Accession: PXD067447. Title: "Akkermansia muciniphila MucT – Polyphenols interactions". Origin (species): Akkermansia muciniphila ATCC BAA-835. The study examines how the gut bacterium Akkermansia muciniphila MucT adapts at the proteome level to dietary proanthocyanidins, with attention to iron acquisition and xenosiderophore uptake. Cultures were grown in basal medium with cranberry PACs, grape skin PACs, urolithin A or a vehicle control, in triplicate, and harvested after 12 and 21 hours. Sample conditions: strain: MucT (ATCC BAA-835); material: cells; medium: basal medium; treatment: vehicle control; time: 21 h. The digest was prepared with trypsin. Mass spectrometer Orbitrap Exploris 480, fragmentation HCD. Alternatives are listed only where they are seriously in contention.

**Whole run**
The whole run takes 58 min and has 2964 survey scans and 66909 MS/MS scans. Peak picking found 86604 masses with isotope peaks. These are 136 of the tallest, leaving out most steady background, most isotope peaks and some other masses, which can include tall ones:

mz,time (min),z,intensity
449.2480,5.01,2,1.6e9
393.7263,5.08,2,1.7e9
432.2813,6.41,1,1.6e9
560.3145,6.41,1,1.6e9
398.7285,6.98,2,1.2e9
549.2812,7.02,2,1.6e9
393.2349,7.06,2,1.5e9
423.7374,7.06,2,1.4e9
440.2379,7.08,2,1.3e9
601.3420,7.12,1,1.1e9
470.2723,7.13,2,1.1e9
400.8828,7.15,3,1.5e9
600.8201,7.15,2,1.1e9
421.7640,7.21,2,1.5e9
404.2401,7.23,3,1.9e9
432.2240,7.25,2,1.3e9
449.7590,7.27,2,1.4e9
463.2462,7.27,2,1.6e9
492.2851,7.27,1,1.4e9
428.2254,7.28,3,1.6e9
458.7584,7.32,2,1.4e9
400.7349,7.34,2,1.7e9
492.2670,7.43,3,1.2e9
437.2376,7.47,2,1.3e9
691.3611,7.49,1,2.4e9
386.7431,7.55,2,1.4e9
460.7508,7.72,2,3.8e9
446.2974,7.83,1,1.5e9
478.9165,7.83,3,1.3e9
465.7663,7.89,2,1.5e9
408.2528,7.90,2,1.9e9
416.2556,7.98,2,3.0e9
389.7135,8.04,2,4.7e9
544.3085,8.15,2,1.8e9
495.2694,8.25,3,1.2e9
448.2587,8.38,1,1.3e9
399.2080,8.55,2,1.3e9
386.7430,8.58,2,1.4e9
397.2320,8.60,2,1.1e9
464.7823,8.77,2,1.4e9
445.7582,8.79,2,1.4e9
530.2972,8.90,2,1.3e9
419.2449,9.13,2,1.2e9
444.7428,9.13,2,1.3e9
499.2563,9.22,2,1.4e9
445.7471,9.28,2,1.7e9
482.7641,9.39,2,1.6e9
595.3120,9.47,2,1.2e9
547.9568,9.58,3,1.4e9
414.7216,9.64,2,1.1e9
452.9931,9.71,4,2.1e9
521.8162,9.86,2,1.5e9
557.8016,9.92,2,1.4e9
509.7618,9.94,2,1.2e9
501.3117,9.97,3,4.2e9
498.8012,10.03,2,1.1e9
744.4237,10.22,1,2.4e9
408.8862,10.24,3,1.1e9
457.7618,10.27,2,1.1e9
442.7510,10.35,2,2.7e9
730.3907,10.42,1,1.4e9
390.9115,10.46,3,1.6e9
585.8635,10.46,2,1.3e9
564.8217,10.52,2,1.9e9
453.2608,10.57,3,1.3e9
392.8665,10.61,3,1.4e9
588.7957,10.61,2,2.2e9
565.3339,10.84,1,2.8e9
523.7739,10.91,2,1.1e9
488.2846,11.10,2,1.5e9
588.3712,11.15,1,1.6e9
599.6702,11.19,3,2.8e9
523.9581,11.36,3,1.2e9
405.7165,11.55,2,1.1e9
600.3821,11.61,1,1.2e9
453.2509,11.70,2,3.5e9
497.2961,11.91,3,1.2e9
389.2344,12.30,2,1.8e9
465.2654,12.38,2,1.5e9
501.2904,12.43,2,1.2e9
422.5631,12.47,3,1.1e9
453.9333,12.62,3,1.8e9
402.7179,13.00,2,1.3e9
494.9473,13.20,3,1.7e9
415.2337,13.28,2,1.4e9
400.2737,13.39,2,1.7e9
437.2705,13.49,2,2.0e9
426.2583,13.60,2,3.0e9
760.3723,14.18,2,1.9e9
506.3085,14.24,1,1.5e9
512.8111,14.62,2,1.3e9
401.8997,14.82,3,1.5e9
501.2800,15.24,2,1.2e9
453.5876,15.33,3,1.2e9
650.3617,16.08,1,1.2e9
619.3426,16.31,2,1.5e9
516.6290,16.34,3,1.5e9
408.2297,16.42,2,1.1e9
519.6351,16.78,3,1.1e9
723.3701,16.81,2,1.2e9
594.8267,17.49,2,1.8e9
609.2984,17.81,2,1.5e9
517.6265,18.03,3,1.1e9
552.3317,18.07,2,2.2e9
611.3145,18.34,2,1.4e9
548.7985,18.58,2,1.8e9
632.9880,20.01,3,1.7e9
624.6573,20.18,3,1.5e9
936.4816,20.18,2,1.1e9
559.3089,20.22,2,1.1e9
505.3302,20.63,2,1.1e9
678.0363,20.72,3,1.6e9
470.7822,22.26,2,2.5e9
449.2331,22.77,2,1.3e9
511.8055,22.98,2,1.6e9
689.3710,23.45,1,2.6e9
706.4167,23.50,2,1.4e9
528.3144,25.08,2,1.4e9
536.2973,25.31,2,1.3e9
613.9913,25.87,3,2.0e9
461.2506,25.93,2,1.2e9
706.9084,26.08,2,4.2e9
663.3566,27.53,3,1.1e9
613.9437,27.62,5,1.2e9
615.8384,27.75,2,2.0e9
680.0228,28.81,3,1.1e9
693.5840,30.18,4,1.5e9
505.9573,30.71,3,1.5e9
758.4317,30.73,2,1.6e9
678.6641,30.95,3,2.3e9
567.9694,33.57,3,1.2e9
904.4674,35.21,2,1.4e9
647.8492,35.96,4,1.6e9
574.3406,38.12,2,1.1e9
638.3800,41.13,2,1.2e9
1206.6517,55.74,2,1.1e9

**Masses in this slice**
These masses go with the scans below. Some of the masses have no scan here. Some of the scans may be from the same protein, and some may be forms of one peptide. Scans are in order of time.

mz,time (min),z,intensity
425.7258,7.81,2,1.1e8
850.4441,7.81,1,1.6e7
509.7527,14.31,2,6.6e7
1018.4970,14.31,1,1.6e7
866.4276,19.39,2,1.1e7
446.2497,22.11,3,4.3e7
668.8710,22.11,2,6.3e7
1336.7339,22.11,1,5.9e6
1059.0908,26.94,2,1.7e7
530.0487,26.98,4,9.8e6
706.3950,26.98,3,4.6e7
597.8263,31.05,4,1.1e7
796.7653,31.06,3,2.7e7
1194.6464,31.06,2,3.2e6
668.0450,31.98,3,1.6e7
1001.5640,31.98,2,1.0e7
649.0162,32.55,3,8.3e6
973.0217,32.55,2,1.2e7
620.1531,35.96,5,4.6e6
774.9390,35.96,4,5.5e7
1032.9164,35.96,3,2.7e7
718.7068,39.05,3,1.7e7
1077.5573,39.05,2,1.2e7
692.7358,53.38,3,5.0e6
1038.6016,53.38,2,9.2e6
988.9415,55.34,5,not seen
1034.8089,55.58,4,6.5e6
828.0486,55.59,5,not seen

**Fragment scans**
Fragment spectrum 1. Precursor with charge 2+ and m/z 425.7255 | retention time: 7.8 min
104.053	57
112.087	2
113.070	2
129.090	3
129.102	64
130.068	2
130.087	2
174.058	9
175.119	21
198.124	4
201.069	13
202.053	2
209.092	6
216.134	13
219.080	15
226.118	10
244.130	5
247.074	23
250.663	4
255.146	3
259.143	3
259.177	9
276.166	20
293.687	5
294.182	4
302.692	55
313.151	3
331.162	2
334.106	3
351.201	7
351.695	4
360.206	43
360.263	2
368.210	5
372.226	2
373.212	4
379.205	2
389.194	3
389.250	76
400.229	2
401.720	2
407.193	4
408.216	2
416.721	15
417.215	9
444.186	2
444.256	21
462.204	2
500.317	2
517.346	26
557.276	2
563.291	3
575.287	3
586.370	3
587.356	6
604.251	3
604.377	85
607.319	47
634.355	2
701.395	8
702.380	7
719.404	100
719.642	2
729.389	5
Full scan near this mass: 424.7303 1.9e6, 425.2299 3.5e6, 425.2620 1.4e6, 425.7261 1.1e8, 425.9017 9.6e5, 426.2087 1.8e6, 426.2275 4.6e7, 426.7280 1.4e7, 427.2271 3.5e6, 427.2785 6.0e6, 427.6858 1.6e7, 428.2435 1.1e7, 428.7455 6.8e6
Annotated peaks: y1+ +R at 175.119; y2+ +T at 276.166; y3+ +I at 389.250; y4+ +K at 517.346; y4++ at 259.177; y5+ +S at 604.377; y5++ at 302.692; y6+ +D at 719.404; y6++ at 360.206; b2+ +MD at 247.074; b3+ +S at 334.106; b4+ +K at 462.204; b5+ +I at 575.287; y2-NH3+ at 259.143; y3-NH3+ at 372.226; y4-NH3+ at 500.317; y4-NH3++ at 250.663; y5-H2O+ at 586.370; y5-NH3+ at 587.356; y5-H2O++ at 293.687; y5-NH3++ at 294.182; y6-H2O+ at 701.395; y6-NH3+ at 702.380; y6-H2O++ at 351.201; y6-NH3++ at 351.695; b4-H2O+ at 444.186; b5-H2O+ at 557.276; a2+ at 219.080; precursor-H2O++ at 416.721; precursor-NH3++ at 417.215; internal-SK-H2O at 198.124; internal-SK at 216.134; internal-DSK-H2O at 313.151; internal-DSK at 331.162; imm M at 104.053; imm R-NH3 at 112.087
Proposed peptide: MDSKITR (prob. 99%)

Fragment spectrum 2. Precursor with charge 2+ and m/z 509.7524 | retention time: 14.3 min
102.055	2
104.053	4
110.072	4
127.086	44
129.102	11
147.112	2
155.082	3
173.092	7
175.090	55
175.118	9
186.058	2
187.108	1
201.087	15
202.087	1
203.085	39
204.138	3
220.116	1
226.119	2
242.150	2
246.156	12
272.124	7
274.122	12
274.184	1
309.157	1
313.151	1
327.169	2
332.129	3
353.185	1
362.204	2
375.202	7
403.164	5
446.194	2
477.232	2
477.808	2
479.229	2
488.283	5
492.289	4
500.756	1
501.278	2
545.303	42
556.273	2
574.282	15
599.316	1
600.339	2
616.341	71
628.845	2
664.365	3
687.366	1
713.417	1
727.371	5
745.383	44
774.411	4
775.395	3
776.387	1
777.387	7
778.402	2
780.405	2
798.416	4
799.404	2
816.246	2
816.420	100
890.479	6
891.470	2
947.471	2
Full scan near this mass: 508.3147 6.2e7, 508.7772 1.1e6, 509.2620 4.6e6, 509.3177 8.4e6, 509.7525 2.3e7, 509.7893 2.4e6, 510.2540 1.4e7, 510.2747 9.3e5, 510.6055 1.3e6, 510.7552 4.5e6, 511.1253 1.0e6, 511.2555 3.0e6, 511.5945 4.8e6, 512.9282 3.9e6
Annotated peaks: y1+ +R at 175.118; y2+ +A at 246.156; y3+ +E at 375.202; y4+ +L at 488.283; y5+ +G at 545.303; y6+ +A at 616.341; y7+ +E at 745.383; y8+ +A at 816.420; b2+ +AM at 203.085; b3+ +A at 274.122; b4+ +E at 403.164; y6-NH3+ at 599.316; y7-H2O+ at 727.371; y8-H2O+ at 798.416; a2+ at 175.090; internal-AE-CO at 173.092; internal-AE at 201.087; internal-AGL at 242.150; internal-AEA at 272.124; internal-MAE at 332.129; imm E at 102.055; imm M at 104.053
Proposed peptide: AMAEAGLEAR (prob. 99%)

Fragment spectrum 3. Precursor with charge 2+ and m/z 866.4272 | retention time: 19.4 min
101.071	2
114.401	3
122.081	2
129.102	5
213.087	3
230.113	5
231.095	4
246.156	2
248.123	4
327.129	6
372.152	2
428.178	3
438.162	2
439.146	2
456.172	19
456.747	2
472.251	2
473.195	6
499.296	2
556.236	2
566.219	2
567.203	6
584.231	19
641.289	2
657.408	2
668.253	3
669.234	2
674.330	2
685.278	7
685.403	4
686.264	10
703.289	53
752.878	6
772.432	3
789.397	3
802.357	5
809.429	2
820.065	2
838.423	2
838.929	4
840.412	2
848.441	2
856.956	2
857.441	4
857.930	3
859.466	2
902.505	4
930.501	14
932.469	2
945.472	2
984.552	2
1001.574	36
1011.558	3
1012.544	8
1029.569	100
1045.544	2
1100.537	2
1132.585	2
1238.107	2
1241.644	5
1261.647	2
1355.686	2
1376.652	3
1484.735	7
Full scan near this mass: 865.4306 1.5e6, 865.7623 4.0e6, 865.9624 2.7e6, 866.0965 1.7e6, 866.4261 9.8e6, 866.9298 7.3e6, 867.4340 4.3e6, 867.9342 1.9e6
Annotated peaks: y2+ +QT at 248.123; y6+ at 703.289; y7+ +V at 802.357; b4+ at 499.296; b6+ +SV at 685.403; b7+ +S at 772.432; b8+ +S at 859.466; b9+ +A at 930.501; b10+ +V at 1029.569; b12+ +PD at 1241.644; b13+ +N at 1355.686; b14+ +E at 1484.735; y2-H2O+ at 230.113; y2-NH3+ at 231.095; y4-H2O+ at 473.195; y6-H2O+ at 685.278; y6-NH3+ at 686.264; b9-H2O++ at 456.747; b10-H2O+ at 1011.558; b10-NH3+ at 1012.544; a1+ at 101.071; a6+ at 657.408; a9+ at 902.505; a10+ at 1001.574; internal-PD at 213.087; internal-PDN at 327.129; internal-NEQ at 372.152; internal-PDNE at 456.172; internal-PDNEQ at 584.231
Proposed peptide: QRTLSVSSAVPDNEQT (prob. 99%)

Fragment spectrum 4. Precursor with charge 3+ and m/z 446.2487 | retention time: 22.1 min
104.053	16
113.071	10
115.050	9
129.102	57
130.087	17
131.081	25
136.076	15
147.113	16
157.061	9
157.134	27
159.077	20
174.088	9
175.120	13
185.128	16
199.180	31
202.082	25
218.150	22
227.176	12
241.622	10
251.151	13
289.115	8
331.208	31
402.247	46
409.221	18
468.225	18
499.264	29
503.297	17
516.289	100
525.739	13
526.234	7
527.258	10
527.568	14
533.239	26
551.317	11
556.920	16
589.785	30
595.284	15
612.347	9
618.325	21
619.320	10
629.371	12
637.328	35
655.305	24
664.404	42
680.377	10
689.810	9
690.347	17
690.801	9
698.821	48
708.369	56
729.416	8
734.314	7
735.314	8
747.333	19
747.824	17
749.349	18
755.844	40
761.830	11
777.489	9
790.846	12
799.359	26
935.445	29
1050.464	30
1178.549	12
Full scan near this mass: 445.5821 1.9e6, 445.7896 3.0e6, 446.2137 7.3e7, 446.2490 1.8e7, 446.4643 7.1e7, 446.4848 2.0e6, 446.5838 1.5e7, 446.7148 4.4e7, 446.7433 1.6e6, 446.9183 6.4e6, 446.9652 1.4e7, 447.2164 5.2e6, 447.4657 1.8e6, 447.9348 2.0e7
Annotated peaks: y1+ +R at 175.120; y3+ +GV at 331.208; y4+ +A at 402.247; y5+ +N at 516.289; y6+ +L at 629.371; b2+ +IH at 251.151; b4+ +SA at 409.221; b6+ +ID at 637.328; b7+ +A at 708.369; y5-NH3+ at 499.264; y6-NH3+ at 612.347; b6-H2O+ at 619.320; a7+ at 680.377
Proposed peptide: IHSAIDALNAGVR (prob. 99%)
Another precursor seems to contribute: IASNSMKDWMDREAK, charge 4, m/z 446.21; its peaks: y1+ at 147.113; b2+ at 185.128; y2+ at 218.150; y4+ at 503.297; y5+ at 618.325; y7+ at 935.445; y8+ at 1050.464

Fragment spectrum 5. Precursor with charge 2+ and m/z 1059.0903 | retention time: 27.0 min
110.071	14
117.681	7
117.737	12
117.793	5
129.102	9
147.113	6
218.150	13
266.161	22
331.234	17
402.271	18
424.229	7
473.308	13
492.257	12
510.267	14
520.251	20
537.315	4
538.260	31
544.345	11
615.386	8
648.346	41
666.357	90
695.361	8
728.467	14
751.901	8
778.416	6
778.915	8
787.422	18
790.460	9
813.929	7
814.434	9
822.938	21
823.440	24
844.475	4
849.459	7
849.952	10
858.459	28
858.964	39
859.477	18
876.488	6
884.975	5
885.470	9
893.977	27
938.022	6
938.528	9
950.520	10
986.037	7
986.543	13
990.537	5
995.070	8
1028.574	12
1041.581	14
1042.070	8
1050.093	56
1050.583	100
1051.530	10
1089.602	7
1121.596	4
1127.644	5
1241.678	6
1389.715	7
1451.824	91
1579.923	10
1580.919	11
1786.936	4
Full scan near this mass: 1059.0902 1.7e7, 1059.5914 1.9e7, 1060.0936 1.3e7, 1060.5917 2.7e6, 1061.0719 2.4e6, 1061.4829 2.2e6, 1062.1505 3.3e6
Annotated peaks: y1+ +K at 147.113; y2+ +A at 218.150; y3+ +L at 331.234; y4+ +A at 402.271; y5+ +A at 473.308; y6+ +A at 544.345; y7+ +A at 615.386; y8+ +L at 728.467; y11+ +NAD at 1028.574; y12+ +V at 1127.644; y13+ +N at 1241.678; y15+ +PL at 1451.824; y16+ +K at 1579.923; y16++ at 790.460; y19++ +GTH at 938.022; b5+ at 538.260; b6+ +K at 666.357; b8+ +PL at 876.488; b9+ +N at 990.537; b10+ +V at 1089.602; b13+ +NAD at 1389.715; b13++ at 695.361; b14++ +L at 751.901; b15++ +A at 787.422; b16++ +A at 822.938; b17++ +A at 858.459; b18+ +A at 1786.936; b18++ at 893.977; b19++ +L at 950.520; b20++ +A at 986.037; y1-H2O+ at 129.102; b5-H2O+ at 520.251; b6-H2O+ at 648.346; b8-NH3+ at 859.477; b15-H2O++ at 778.416; b15-NH3++ at 778.915; b16-H2O++ at 813.929; b16-NH3++ at 814.434; b17-H2O++ at 849.459; b17-NH3++ at 849.952; b18-H2O++ at 884.975; b18-NH3++ at 885.470; a5+ at 510.267; precursor-H2O++ at 1050.093; precursor-NH3++ at 1050.583; internal-HK at 266.161; internal-GTHK at 424.229; imm H at 110.071; b16++ 13C at 823.440; b17++ 13C at 858.964; y19++ 13C at 938.528; b20++ 13C at 986.543; y16+ 13C at 1580.919
Proposed peptide: ELGTHKPLNVNADLAAAALAK (prob. 99%)

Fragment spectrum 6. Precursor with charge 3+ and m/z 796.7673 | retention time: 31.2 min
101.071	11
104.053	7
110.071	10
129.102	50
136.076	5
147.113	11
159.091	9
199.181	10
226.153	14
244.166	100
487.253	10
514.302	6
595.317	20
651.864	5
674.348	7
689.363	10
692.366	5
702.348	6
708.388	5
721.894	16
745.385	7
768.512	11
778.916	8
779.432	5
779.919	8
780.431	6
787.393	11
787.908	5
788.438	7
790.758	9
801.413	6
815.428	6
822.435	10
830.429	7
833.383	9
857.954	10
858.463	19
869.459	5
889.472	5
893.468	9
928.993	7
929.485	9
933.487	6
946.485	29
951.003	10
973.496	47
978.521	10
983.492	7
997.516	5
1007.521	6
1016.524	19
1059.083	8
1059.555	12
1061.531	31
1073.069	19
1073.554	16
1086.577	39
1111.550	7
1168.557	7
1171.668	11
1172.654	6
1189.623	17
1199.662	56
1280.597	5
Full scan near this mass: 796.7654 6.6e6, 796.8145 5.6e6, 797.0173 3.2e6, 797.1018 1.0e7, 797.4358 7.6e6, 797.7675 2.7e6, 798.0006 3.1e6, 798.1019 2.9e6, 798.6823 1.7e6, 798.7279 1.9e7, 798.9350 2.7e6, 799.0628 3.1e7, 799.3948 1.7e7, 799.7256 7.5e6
Annotated peaks: y1+ +K at 147.113; y2+ +P at 244.166; y7+ at 689.363; y8+ +V at 788.438; y9+ +T at 889.472; y11+ +DG at 1061.531; y12+ +K at 1189.623; y12++ at 595.317; y13++ +I at 651.864; b6+ at 674.348; b7+ +A at 745.385; b8+ +L at 858.463; b9+ +D at 973.496; b9++ at 487.253; b10+ +L at 1086.577; b11+ +I at 1199.662; b13++ +KD at 721.894; b19++ at 951.003; b20++ +M at 1016.524; b21++ +I at 1073.069; y1-H2O+ at 129.102; y2-H2O+ at 226.153; y10-NH3+ at 929.485; b20-H2O++ at 1007.521; a11+ at 1171.668; precursor-H2O+++ at 790.758; imm M at 104.053
Proposed peptide: SVTRTEALDLIKDGTVSGGMIPK (prob. 99%)

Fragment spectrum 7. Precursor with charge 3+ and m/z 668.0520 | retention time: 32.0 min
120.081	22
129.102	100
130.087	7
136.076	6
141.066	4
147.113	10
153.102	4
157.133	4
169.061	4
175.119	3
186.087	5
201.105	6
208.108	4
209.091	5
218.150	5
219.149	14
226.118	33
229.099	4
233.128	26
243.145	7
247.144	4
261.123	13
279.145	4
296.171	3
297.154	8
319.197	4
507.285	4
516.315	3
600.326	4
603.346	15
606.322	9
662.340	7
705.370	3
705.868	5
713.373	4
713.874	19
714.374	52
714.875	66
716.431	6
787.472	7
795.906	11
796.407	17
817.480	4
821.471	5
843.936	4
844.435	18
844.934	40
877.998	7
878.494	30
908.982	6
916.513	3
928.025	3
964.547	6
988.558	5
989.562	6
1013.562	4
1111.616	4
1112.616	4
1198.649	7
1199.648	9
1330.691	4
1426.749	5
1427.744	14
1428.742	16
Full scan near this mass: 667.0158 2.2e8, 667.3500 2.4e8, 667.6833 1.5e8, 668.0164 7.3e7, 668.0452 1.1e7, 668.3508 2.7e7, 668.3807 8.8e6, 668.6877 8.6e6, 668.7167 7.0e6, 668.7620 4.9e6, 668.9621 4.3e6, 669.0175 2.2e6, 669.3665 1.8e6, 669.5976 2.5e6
Annotated peaks: y1+ +R at 175.119; y4+ +IVE at 516.315; y5+ +S at 603.346; y6+ +I at 716.431; y7+ +A at 787.472; y8+ +E at 916.513; y9+ +P at 1013.562; y9++ at 507.285; y16++ at 877.998; b2+ +FV at 247.144; b9+ at 988.558; a2+ at 219.149; imm F at 120.081; y16++ 13C at 878.494; b9+ 13C at 989.562
Proposed peptide: FVNGLRVTTPEAISIVER selected as M+1 (prob. 85%) / none of these (prob. 15%)

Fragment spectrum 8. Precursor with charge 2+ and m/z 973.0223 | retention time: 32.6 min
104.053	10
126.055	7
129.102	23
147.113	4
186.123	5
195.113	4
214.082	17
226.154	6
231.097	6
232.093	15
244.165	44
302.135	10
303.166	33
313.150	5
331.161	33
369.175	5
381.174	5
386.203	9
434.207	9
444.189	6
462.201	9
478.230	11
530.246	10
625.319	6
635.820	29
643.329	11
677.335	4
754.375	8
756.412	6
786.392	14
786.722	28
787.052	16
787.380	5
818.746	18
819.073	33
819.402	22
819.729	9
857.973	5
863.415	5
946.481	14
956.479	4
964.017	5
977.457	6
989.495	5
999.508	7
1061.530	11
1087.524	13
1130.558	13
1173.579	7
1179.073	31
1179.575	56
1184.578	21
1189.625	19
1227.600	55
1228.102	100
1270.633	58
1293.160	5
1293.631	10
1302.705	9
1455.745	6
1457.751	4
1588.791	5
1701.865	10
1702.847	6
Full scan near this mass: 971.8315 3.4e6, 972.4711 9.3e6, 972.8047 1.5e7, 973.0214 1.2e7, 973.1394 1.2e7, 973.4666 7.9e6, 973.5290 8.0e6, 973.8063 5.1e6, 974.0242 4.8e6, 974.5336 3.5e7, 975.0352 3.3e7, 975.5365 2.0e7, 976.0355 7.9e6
Compared with scan 6, this peptide measures about 443.25 Da lighter. Shared peaks include scan 6's y1+, y2+, y11+ and y12+. Shifted by that mass: that scan's b6+ to 231.097 (b2+ here), b7+ to 302.135 (b3+ here), b9+ to 530.246 (b5+ here), b10+ to 643.329 (b6+ here), b11+ to 756.412 (b7+ here).
Annotated peaks: y1+ +K at 147.113; y2+ +P at 244.165; y11+ at 1061.530; y12+ +K at 1189.625; y13+ +I at 1302.705; y17++ at 857.973; b2+ +TE at 231.097; b3+ +A at 302.135; b5+ +LD at 530.246; b6+ +L at 643.329; b7+ +I at 756.412; b15+ at 1457.751; b16+ +M at 1588.791; b17+ +I at 1701.865; y1-H2O+ at 129.102; y2-H2O+ at 226.154; b6-H2O+ at 625.319; precursor-H2O++ at 964.017; imm M at 104.053
Proposed peptide: TEALDLIKDGTVSGGMIPK (prob. 99%)

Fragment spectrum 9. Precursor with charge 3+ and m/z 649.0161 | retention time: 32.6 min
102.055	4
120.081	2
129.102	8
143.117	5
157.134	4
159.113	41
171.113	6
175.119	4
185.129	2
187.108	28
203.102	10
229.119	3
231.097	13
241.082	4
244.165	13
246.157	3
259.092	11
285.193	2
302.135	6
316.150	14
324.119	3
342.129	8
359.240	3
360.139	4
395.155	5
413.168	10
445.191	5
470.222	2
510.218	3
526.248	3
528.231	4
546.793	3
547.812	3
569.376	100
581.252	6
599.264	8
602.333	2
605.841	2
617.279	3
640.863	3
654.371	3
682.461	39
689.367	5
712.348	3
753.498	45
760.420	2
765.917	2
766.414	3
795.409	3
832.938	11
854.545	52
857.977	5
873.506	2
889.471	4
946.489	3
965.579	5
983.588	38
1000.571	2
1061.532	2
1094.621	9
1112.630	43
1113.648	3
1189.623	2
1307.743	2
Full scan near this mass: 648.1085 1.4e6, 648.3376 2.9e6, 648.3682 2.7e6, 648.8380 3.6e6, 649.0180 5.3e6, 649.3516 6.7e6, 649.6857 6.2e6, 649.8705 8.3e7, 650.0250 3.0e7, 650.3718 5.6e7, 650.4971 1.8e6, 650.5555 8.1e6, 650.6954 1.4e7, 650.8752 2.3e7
Same neutral mass as scan 8, in a different charge state and at about the same time. Recurring here: scan 8's b2+, b3+, y2+, y11+, y12+ and y17++.
Annotated peaks: y2+ +PK at 244.165; y6+ at 602.333; y7+ +S at 689.367; y9+ +TV at 889.471; y10+ +G at 946.489; y11+ +D at 1061.532; y12+ +K at 1189.623; y15++ +DLI at 765.917; y17++ +AL at 857.977; b2+ +TE at 231.097; b3+ +A at 302.135; y1-H2O+ at 129.102; a2+ at 203.102; imm E at 102.055; y15++ 13C at 766.414
Proposed peptide: TEALDLIKDGTVSGGMIPK (prob. 90%)
Another precursor seems to contribute: SVEETALPLLAR, charge 2, m/z 649.87; its peaks: y1+ at 175.119; b2+ at 187.108; y2+ at 246.157; b3+ at 316.150; y3+ at 359.240; b4+ at 445.191; y5+ at 569.376; b6+ at 617.279; y6+ at 682.461; y7+ at 753.498; y8+ at 854.545; y9+ at 983.588; y10+ at 1112.630

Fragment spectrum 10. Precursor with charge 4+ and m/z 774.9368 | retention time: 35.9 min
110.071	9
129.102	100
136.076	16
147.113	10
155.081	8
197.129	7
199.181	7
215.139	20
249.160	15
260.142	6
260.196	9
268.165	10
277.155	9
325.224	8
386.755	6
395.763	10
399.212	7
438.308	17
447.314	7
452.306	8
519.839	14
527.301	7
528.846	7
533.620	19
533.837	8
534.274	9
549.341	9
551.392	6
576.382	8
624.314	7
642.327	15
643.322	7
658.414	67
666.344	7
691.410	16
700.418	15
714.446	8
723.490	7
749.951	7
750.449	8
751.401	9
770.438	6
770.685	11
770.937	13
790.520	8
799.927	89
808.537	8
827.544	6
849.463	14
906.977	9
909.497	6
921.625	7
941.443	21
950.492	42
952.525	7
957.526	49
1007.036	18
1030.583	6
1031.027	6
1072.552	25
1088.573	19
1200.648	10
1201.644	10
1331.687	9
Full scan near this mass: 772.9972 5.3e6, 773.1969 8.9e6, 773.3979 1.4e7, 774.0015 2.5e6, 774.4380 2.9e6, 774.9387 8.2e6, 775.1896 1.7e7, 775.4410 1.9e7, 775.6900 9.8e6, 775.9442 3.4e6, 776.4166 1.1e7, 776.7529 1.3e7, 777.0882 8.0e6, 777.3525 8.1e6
Annotated peaks: y1+ +K at 147.113; y2+ +I at 260.196; y6+ at 658.414; y9+ +PSD at 957.526; y10+ +D at 1072.552; y11+ +K at 1200.648; y12+ +M at 1331.687; y12++ at 666.344; y14++ +GI at 751.401; y15++ +P at 799.927; y15+++ at 533.620; y16++ +V at 849.463; y17++ +D at 906.977; y18++ +S at 950.492; y19++ +I at 1007.036; y20++ +Y at 1088.573; y22++ +LI at 1201.644; y25+++ +PVK at 909.497; b7+ at 808.537; b8+ +I at 921.625; b12++ at 700.418; b13++ +V at 749.951; y1-H2O+ at 129.102; b5-H2O+ at 549.341; b7-H2O+ at 790.520; b7-H2O++ at 395.763; b8-H2O++ at 452.306; b9-H2O++ at 533.837; b12-H2O++ at 691.410; a2+ at 215.139; precursor-H2O++++ at 770.438; precursor-NH3++++ at 770.685; internal-PG at 155.081; internal-PV at 197.129; internal-IY-CO at 249.160; internal-MK at 260.142; internal-PGI at 268.165; internal-IY at 277.155; internal-KPV at 325.224; internal-LKPV at 438.308; internal-PGIMK at 527.301; internal-PVKLI at 551.392; internal-PGIMKD at 642.327; imm Y at 136.076; b13++ 13C at 750.449; precursor-NH3++++ 13C at 770.937
Proposed peptide: ELKPVKLIYISDVPGIMKDPSDPSTLIK (prob. 99%)

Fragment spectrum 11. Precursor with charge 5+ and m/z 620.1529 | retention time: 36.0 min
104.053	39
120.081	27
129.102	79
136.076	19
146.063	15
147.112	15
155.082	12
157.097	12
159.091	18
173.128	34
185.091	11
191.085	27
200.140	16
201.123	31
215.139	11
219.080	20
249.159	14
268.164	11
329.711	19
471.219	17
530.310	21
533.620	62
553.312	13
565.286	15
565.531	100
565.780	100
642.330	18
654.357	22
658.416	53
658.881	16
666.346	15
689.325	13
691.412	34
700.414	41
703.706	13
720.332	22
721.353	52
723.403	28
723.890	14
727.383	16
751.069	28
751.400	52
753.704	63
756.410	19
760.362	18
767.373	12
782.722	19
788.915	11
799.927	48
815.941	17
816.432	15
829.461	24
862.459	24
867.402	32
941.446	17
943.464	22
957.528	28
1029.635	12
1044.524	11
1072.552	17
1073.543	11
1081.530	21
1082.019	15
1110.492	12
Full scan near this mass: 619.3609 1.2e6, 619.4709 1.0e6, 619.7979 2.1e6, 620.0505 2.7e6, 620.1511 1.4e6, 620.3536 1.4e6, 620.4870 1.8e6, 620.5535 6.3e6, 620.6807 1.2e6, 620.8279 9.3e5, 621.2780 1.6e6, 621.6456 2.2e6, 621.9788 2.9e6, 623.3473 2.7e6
The same neutral mass as scan 10, in a different charge state and at about the same time. Recurring here: scan 10's y1+, y6+, y9+, y10+, y12++, y14++, y15++ and y15+++.
Annotated peaks: y1+ +K at 147.112; y6+ at 658.416; y6++ at 329.711; y9+ +PSD at 957.528; y10+ +D at 1072.552; y12++ +MK at 666.346; y14++ +GI at 751.400; y15++ +P at 799.927; y15+++ at 533.620; b12++ at 700.414; y1-H2O+ at 129.102; y7-NH3+ at 756.410; b12-H2O++ at 691.412; a2+ at 215.139; internal-PGI at 268.164; internal-PGIMKD at 642.330; imm M at 104.053; imm Y at 136.076
Proposed peptide: ELKPVKLIYISDVPGIMKDPSDPSTLIK (prob. 90%)

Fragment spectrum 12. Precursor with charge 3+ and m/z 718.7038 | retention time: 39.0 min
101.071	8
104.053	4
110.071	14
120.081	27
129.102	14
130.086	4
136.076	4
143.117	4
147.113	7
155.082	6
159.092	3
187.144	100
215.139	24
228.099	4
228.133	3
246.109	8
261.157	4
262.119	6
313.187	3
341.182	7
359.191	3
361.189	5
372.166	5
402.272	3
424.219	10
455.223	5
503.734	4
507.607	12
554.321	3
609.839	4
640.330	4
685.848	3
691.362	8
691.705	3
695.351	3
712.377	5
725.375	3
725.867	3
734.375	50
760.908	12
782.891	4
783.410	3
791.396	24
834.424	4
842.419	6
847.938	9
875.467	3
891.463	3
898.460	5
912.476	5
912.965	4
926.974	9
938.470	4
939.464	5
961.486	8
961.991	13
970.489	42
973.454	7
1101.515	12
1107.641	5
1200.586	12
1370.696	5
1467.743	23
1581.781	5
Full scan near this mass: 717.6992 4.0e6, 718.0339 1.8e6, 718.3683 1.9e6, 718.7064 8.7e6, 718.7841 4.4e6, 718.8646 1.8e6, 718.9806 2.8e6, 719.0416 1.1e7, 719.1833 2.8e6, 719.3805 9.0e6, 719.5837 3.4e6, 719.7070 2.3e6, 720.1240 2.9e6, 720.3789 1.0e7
Annotated peaks: y1+ +K at 147.113; y3+ +GG at 261.157; y4+ +Y at 424.219; y6+ +RD at 695.351; y7+ +F at 842.419; y8+ +M at 973.454; y9+ +Q at 1101.515; y10+ +V at 1200.586; y12+ +GL at 1370.696; y12++ at 685.848; y13+ +P at 1467.743; y13++ at 734.375; y14+ +N at 1581.781; y14++ at 791.396; y15++ +I at 847.938; y16++ +T at 898.460; y17++ +G at 926.974; y18++ +S at 970.489; b2+ +TL at 215.139; b4+ +SG at 359.191; y1-H2O+ at 129.102; y1-NH3+ at 130.086; y13-H2O++ at 725.375; y13-NH3++ at 725.867; y14-NH3++ at 782.891; y18-H2O++ at 961.486; b4-H2O+ at 341.182; b17-H2O++ at 938.470; a2+ at 187.144; internal-PG at 155.082; internal-SGT-H2O at 228.099; internal-IN at 228.133; internal-SGT at 246.109; imm Q at 101.071; imm M at 104.053; imm F at 120.081; imm Y at 136.076; y18-H2O++ 13C at 961.991
Proposed peptide: TLSGTINPGLVQMFRDYGGK (prob. 99%)
Another precursor seems to contribute: GGFVICKEEYAKKLDAAVFPGMQGGPLMHIIAAK, charge 5, m/z 718.78; its peaks: b3+ at 262.119; b4+ at 361.189; y4+ at 402.272; y11+ at 1107.641

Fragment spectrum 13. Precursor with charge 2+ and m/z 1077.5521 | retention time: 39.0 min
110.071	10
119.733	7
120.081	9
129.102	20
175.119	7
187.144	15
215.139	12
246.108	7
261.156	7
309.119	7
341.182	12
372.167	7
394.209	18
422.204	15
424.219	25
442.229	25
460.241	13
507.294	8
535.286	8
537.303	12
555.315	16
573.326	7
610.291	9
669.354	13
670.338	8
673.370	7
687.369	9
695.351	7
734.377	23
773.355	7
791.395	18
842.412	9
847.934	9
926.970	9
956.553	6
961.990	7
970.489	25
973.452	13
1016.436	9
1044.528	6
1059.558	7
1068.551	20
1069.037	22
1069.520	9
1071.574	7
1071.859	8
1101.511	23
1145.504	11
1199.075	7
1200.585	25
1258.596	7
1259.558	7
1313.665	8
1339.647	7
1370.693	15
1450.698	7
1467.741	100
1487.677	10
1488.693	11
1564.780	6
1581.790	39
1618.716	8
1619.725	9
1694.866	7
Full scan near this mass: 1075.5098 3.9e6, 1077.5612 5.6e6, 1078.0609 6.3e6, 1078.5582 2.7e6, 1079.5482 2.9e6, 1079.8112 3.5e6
Same neutral mass as scan 12, in a different charge state and at about the same time. The peaks in common include that scan's y12+, y13+, y13++, y14+, y14++, y15++, y17++ and y18++.
Annotated peaks: y3+ +GGK at 261.156; y4+ +Y at 424.219; y6+ +RD at 695.351; y7+ +F at 842.412; y8+ +M at 973.452; y9+ +Q at 1101.511; y10+ +V at 1200.585; y11+ +L at 1313.665; y12+ +G at 1370.693; y13+ +P at 1467.741; y13++ at 734.377; y14+ +N at 1581.790; y14++ at 791.395; y15+ +I at 1694.866; y15++ at 847.934; y17++ +GT at 926.970; y18++ +S at 970.489; b2+ +TL at 215.139; b5+ +SGT at 460.241; b6+ +I at 573.326; b7+ +N at 687.369; y1-H2O+ at 129.102; y13-NH3+ at 1450.698; y14-NH3+ at 1564.780; y18-NH3++ at 961.990; b4-H2O+ at 341.182; b5-H2O+ at 442.229; b6-H2O+ at 555.315; b7-H2O+ at 669.354; b7-NH3+ at 670.338; a2+ at 187.144; precursor-H2O++ at 1068.551; precursor-NH3++ at 1069.037; internal-SGT at 246.108; imm F at 120.081
Proposed peptide: TLSGTINPGLVQMFRDYGGK (prob. 99%)

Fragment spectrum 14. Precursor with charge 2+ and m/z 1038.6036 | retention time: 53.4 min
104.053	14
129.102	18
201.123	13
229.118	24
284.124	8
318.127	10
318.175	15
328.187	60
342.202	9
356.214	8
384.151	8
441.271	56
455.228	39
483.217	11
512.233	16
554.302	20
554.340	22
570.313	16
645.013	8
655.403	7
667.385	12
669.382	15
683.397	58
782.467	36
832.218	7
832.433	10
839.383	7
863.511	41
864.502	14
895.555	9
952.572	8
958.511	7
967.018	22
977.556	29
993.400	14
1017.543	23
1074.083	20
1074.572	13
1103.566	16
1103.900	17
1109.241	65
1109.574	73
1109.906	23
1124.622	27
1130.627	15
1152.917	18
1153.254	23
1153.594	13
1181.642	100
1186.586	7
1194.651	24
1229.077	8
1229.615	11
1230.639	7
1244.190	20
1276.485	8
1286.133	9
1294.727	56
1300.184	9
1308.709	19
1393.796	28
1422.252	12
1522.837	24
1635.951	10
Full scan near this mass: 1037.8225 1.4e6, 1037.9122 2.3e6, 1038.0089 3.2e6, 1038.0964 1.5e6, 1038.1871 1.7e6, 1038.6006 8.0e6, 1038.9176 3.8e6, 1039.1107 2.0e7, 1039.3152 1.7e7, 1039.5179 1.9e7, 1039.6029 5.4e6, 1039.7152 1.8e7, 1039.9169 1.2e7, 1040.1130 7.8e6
Annotated peaks: y4+ at 318.175; y6+ +VH at 554.302; y7+ +I at 667.385; y9+ +PV at 863.511; y10+ +N at 977.556; y11+ +F at 1124.622; y12+ +G at 1181.642; y13+ +L at 1294.727; y14+ +V at 1393.796; y15+ +E at 1522.837; b2+ +DI at 229.118; b3+ +V at 328.187; b4+ +L at 441.271; b6+ +LE at 683.397; b7+ +V at 782.467; b8+ +L at 895.555; b9+ +G at 952.572; y1-H2O+ at 129.102; a2+ at 201.123; a6+ at 655.403; internal-LEV at 342.202
Proposed peptide: DIVLLEVLGFNPVIVHGGGK (prob. 90%)

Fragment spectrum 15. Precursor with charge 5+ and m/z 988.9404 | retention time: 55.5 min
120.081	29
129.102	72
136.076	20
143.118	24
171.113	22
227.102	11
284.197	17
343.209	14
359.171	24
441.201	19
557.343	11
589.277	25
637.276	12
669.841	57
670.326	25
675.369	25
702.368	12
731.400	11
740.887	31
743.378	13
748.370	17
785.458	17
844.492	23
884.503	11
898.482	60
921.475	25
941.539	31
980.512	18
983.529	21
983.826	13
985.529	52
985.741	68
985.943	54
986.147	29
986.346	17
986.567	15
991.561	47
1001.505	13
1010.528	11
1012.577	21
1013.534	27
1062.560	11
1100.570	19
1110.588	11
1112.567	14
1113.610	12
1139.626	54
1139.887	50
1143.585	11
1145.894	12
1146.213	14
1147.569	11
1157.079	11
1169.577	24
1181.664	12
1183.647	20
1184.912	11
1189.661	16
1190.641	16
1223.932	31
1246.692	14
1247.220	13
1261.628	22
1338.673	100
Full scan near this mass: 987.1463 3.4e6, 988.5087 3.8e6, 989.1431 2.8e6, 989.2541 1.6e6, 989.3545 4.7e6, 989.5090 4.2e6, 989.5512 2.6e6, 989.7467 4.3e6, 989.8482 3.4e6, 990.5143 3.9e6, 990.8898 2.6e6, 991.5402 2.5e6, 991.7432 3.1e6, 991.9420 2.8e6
Annotated peaks: nothing assigned
Proposed peptide: unassigned
Some peaks fit a peptide that may have been co-isolated: FIGVKEAVFPFNMFPEVDPVLGPEMR, charge 3, m/z 989.18; its peaks: y5+ at 589.277; b8+ at 844.492; y8+ at 898.482; b9+ at 991.561; y12+ at 1338.673

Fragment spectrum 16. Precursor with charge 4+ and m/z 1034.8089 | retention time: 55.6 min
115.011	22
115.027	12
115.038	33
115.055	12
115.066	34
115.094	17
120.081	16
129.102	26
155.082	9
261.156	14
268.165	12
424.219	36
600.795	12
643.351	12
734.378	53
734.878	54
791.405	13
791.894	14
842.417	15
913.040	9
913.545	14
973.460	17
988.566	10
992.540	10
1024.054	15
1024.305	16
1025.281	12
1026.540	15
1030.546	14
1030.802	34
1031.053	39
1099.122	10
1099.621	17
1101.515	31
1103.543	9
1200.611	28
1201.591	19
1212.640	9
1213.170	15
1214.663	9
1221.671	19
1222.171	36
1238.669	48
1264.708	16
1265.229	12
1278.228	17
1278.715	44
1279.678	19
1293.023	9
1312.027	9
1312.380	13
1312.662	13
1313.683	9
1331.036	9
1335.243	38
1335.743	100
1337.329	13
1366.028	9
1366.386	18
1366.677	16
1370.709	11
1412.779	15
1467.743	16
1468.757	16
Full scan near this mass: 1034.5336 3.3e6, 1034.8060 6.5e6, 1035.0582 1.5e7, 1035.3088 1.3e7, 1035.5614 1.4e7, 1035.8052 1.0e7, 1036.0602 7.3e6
Against scan 13, the neutral mass is about 1982.12 Da heavier. Recurring here: scan 13's y7+, y8+, y9+, y11+, y12+, y13+, y13++ and y14++.
Annotated peaks: y3+ +GGK at 261.156; y4+ +Y at 424.219; y7+ +FRD at 842.417; y8+ +M at 973.460; y9+ +Q at 1101.515; y10++ +V at 600.795; y11+ +L at 1313.683; y12+ +G at 1370.709; y13+ +P at 1467.743; y13++ at 734.378; y14++ +N at 791.405; b9+ at 988.566; b11+ +PE at 1214.663; b12++ +A at 643.351; b20++ at 1099.122; b23++ +SGT at 1221.671; b24++ +I at 1278.228; b25++ +N at 1335.243; y1-H2O+ at 129.102; b14-NH3+ at 1468.757; b23-NH3++ at 1213.170; precursor-NH3++++ at 1030.546; internal-PGL at 268.165; imm F at 120.081; y13++ 13C at 734.878; precursor-NH3++++ 13C at 1030.802; precursor-NH3++++ 13C2 at 1031.053; b20++ 13C at 1099.621; b23++ 13C at 1222.171; b25++ 13C at 1335.743
Proposed peptide: FVNGLRVTTPEAISIVERTLSGTINPGLVQMFRDYGGK (prob. 90%)

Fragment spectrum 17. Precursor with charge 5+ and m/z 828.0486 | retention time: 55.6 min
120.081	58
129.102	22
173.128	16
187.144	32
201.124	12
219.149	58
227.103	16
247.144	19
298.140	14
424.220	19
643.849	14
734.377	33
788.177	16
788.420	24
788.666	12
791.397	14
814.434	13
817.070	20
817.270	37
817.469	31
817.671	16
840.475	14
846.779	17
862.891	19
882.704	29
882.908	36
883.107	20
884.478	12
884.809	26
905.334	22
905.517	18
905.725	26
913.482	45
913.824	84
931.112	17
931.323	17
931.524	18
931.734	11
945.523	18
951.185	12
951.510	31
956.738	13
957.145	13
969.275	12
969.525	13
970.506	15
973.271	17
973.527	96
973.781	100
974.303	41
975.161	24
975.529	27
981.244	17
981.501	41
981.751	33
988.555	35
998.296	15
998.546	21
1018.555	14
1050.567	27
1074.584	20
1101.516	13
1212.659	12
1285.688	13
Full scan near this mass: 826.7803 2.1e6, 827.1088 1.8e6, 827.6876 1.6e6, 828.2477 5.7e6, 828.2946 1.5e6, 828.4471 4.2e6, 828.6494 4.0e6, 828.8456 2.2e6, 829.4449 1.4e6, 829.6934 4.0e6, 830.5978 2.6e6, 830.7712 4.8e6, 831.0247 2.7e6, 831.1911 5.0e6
The same neutral mass as scan 16, at another charge and at about the same time. Recurring here: scan 16's b9+, y4+, y9+, y13++ and y14++.
Annotated peaks: y4+ at 424.220; y9+ at 1101.516; y13++ at 734.377; y14++ +N at 791.397; y23+++ at 846.779; y24+++ +I at 884.478; y25+++ +S at 913.482; y26+++ +I at 951.185; b2+ +FV at 247.144; b9+ at 988.555; b12+ +PEA at 1285.688; y1-H2O+ at 129.102; b16-H2O++ at 840.475; b23-H2O++ at 1212.659; a2+ at 219.149; internal-PEA at 298.140; imm F at 120.081; y24+++ 13C at 884.809; y25+++ 13C at 913.824
Proposed peptide: FVNGLRVTTPEAISIVERTLSGTINPGLVQMFRDYGGK (prob. 90%)

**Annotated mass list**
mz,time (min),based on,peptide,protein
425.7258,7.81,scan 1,MDSKITR,argB
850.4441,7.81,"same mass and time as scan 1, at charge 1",MDSKITR,argB
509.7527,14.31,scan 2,AMAEAGLEAR,argB
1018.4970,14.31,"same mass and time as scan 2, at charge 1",AMAEAGLEAR,argB
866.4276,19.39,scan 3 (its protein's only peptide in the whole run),QRTLSVSSAVPDNEQT,DUF5069 domain-containing protein (B2UNX2) (rests on one peptide)
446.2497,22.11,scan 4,IHSAIDALNAGVR,argB
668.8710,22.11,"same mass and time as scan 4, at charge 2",IHSAIDALNAGVR,argB
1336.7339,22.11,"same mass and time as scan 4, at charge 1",IHSAIDALNAGVR,argB
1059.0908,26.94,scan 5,ELGTHKPLNVNADLAAAALAK,argB
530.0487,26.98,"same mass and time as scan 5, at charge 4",ELGTHKPLNVNADLAAAALAK,argB
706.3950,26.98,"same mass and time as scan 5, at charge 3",ELGTHKPLNVNADLAAAALAK,argB
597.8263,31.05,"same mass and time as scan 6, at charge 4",SVTRTEALDLIKDGTVSGGMIPK,argB
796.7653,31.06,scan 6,SVTRTEALDLIKDGTVSGGMIPK,argB
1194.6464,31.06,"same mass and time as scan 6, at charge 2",SVTRTEALDLIKDGTVSGGMIPK,argB
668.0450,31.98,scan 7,FVNGLRVTTPEAISIVER selected as M+1,argB
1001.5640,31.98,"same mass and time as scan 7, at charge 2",FVNGLRVTTPEAISIVER selected as M+1,argB
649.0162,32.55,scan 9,TEALDLIKDGTVSGGMIPK,argB
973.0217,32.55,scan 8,TEALDLIKDGTVSGGMIPK,argB
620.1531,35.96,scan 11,ELKPVKLIYISDVPGIMKDPSDPSTLIK,argB
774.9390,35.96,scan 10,ELKPVKLIYISDVPGIMKDPSDPSTLIK,argB
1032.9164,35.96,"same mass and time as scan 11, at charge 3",ELKPVKLIYISDVPGIMKDPSDPSTLIK,argB
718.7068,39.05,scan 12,TLSGTINPGLVQMFRDYGGK,argB
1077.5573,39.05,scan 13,TLSGTINPGLVQMFRDYGGK,argB
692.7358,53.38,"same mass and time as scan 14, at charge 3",DIVLLEVLGFNPVIVHGGGK,argB
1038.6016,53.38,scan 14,DIVLLEVLGFNPVIVHGGGK,argB
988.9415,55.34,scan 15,unassigned,-
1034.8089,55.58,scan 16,FVNGLRVTTPEAISIVERTLSGTINPGLVQMFRDYGGK,argB
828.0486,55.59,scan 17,FVNGLRVTTPEAISIVERTLSGTINPGLVQMFRDYGGK,argB

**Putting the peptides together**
- Scans 1, 2, 4, 5, 6, 7, 8, 9, 10, 11, 12, 13, 14, 16 and 17: 11 peptides of Acetylglutamate kinase (argB, B2URE3). These scans cover residues 1-7, 51-70, 75-122 and 181-265 of its 297 residues.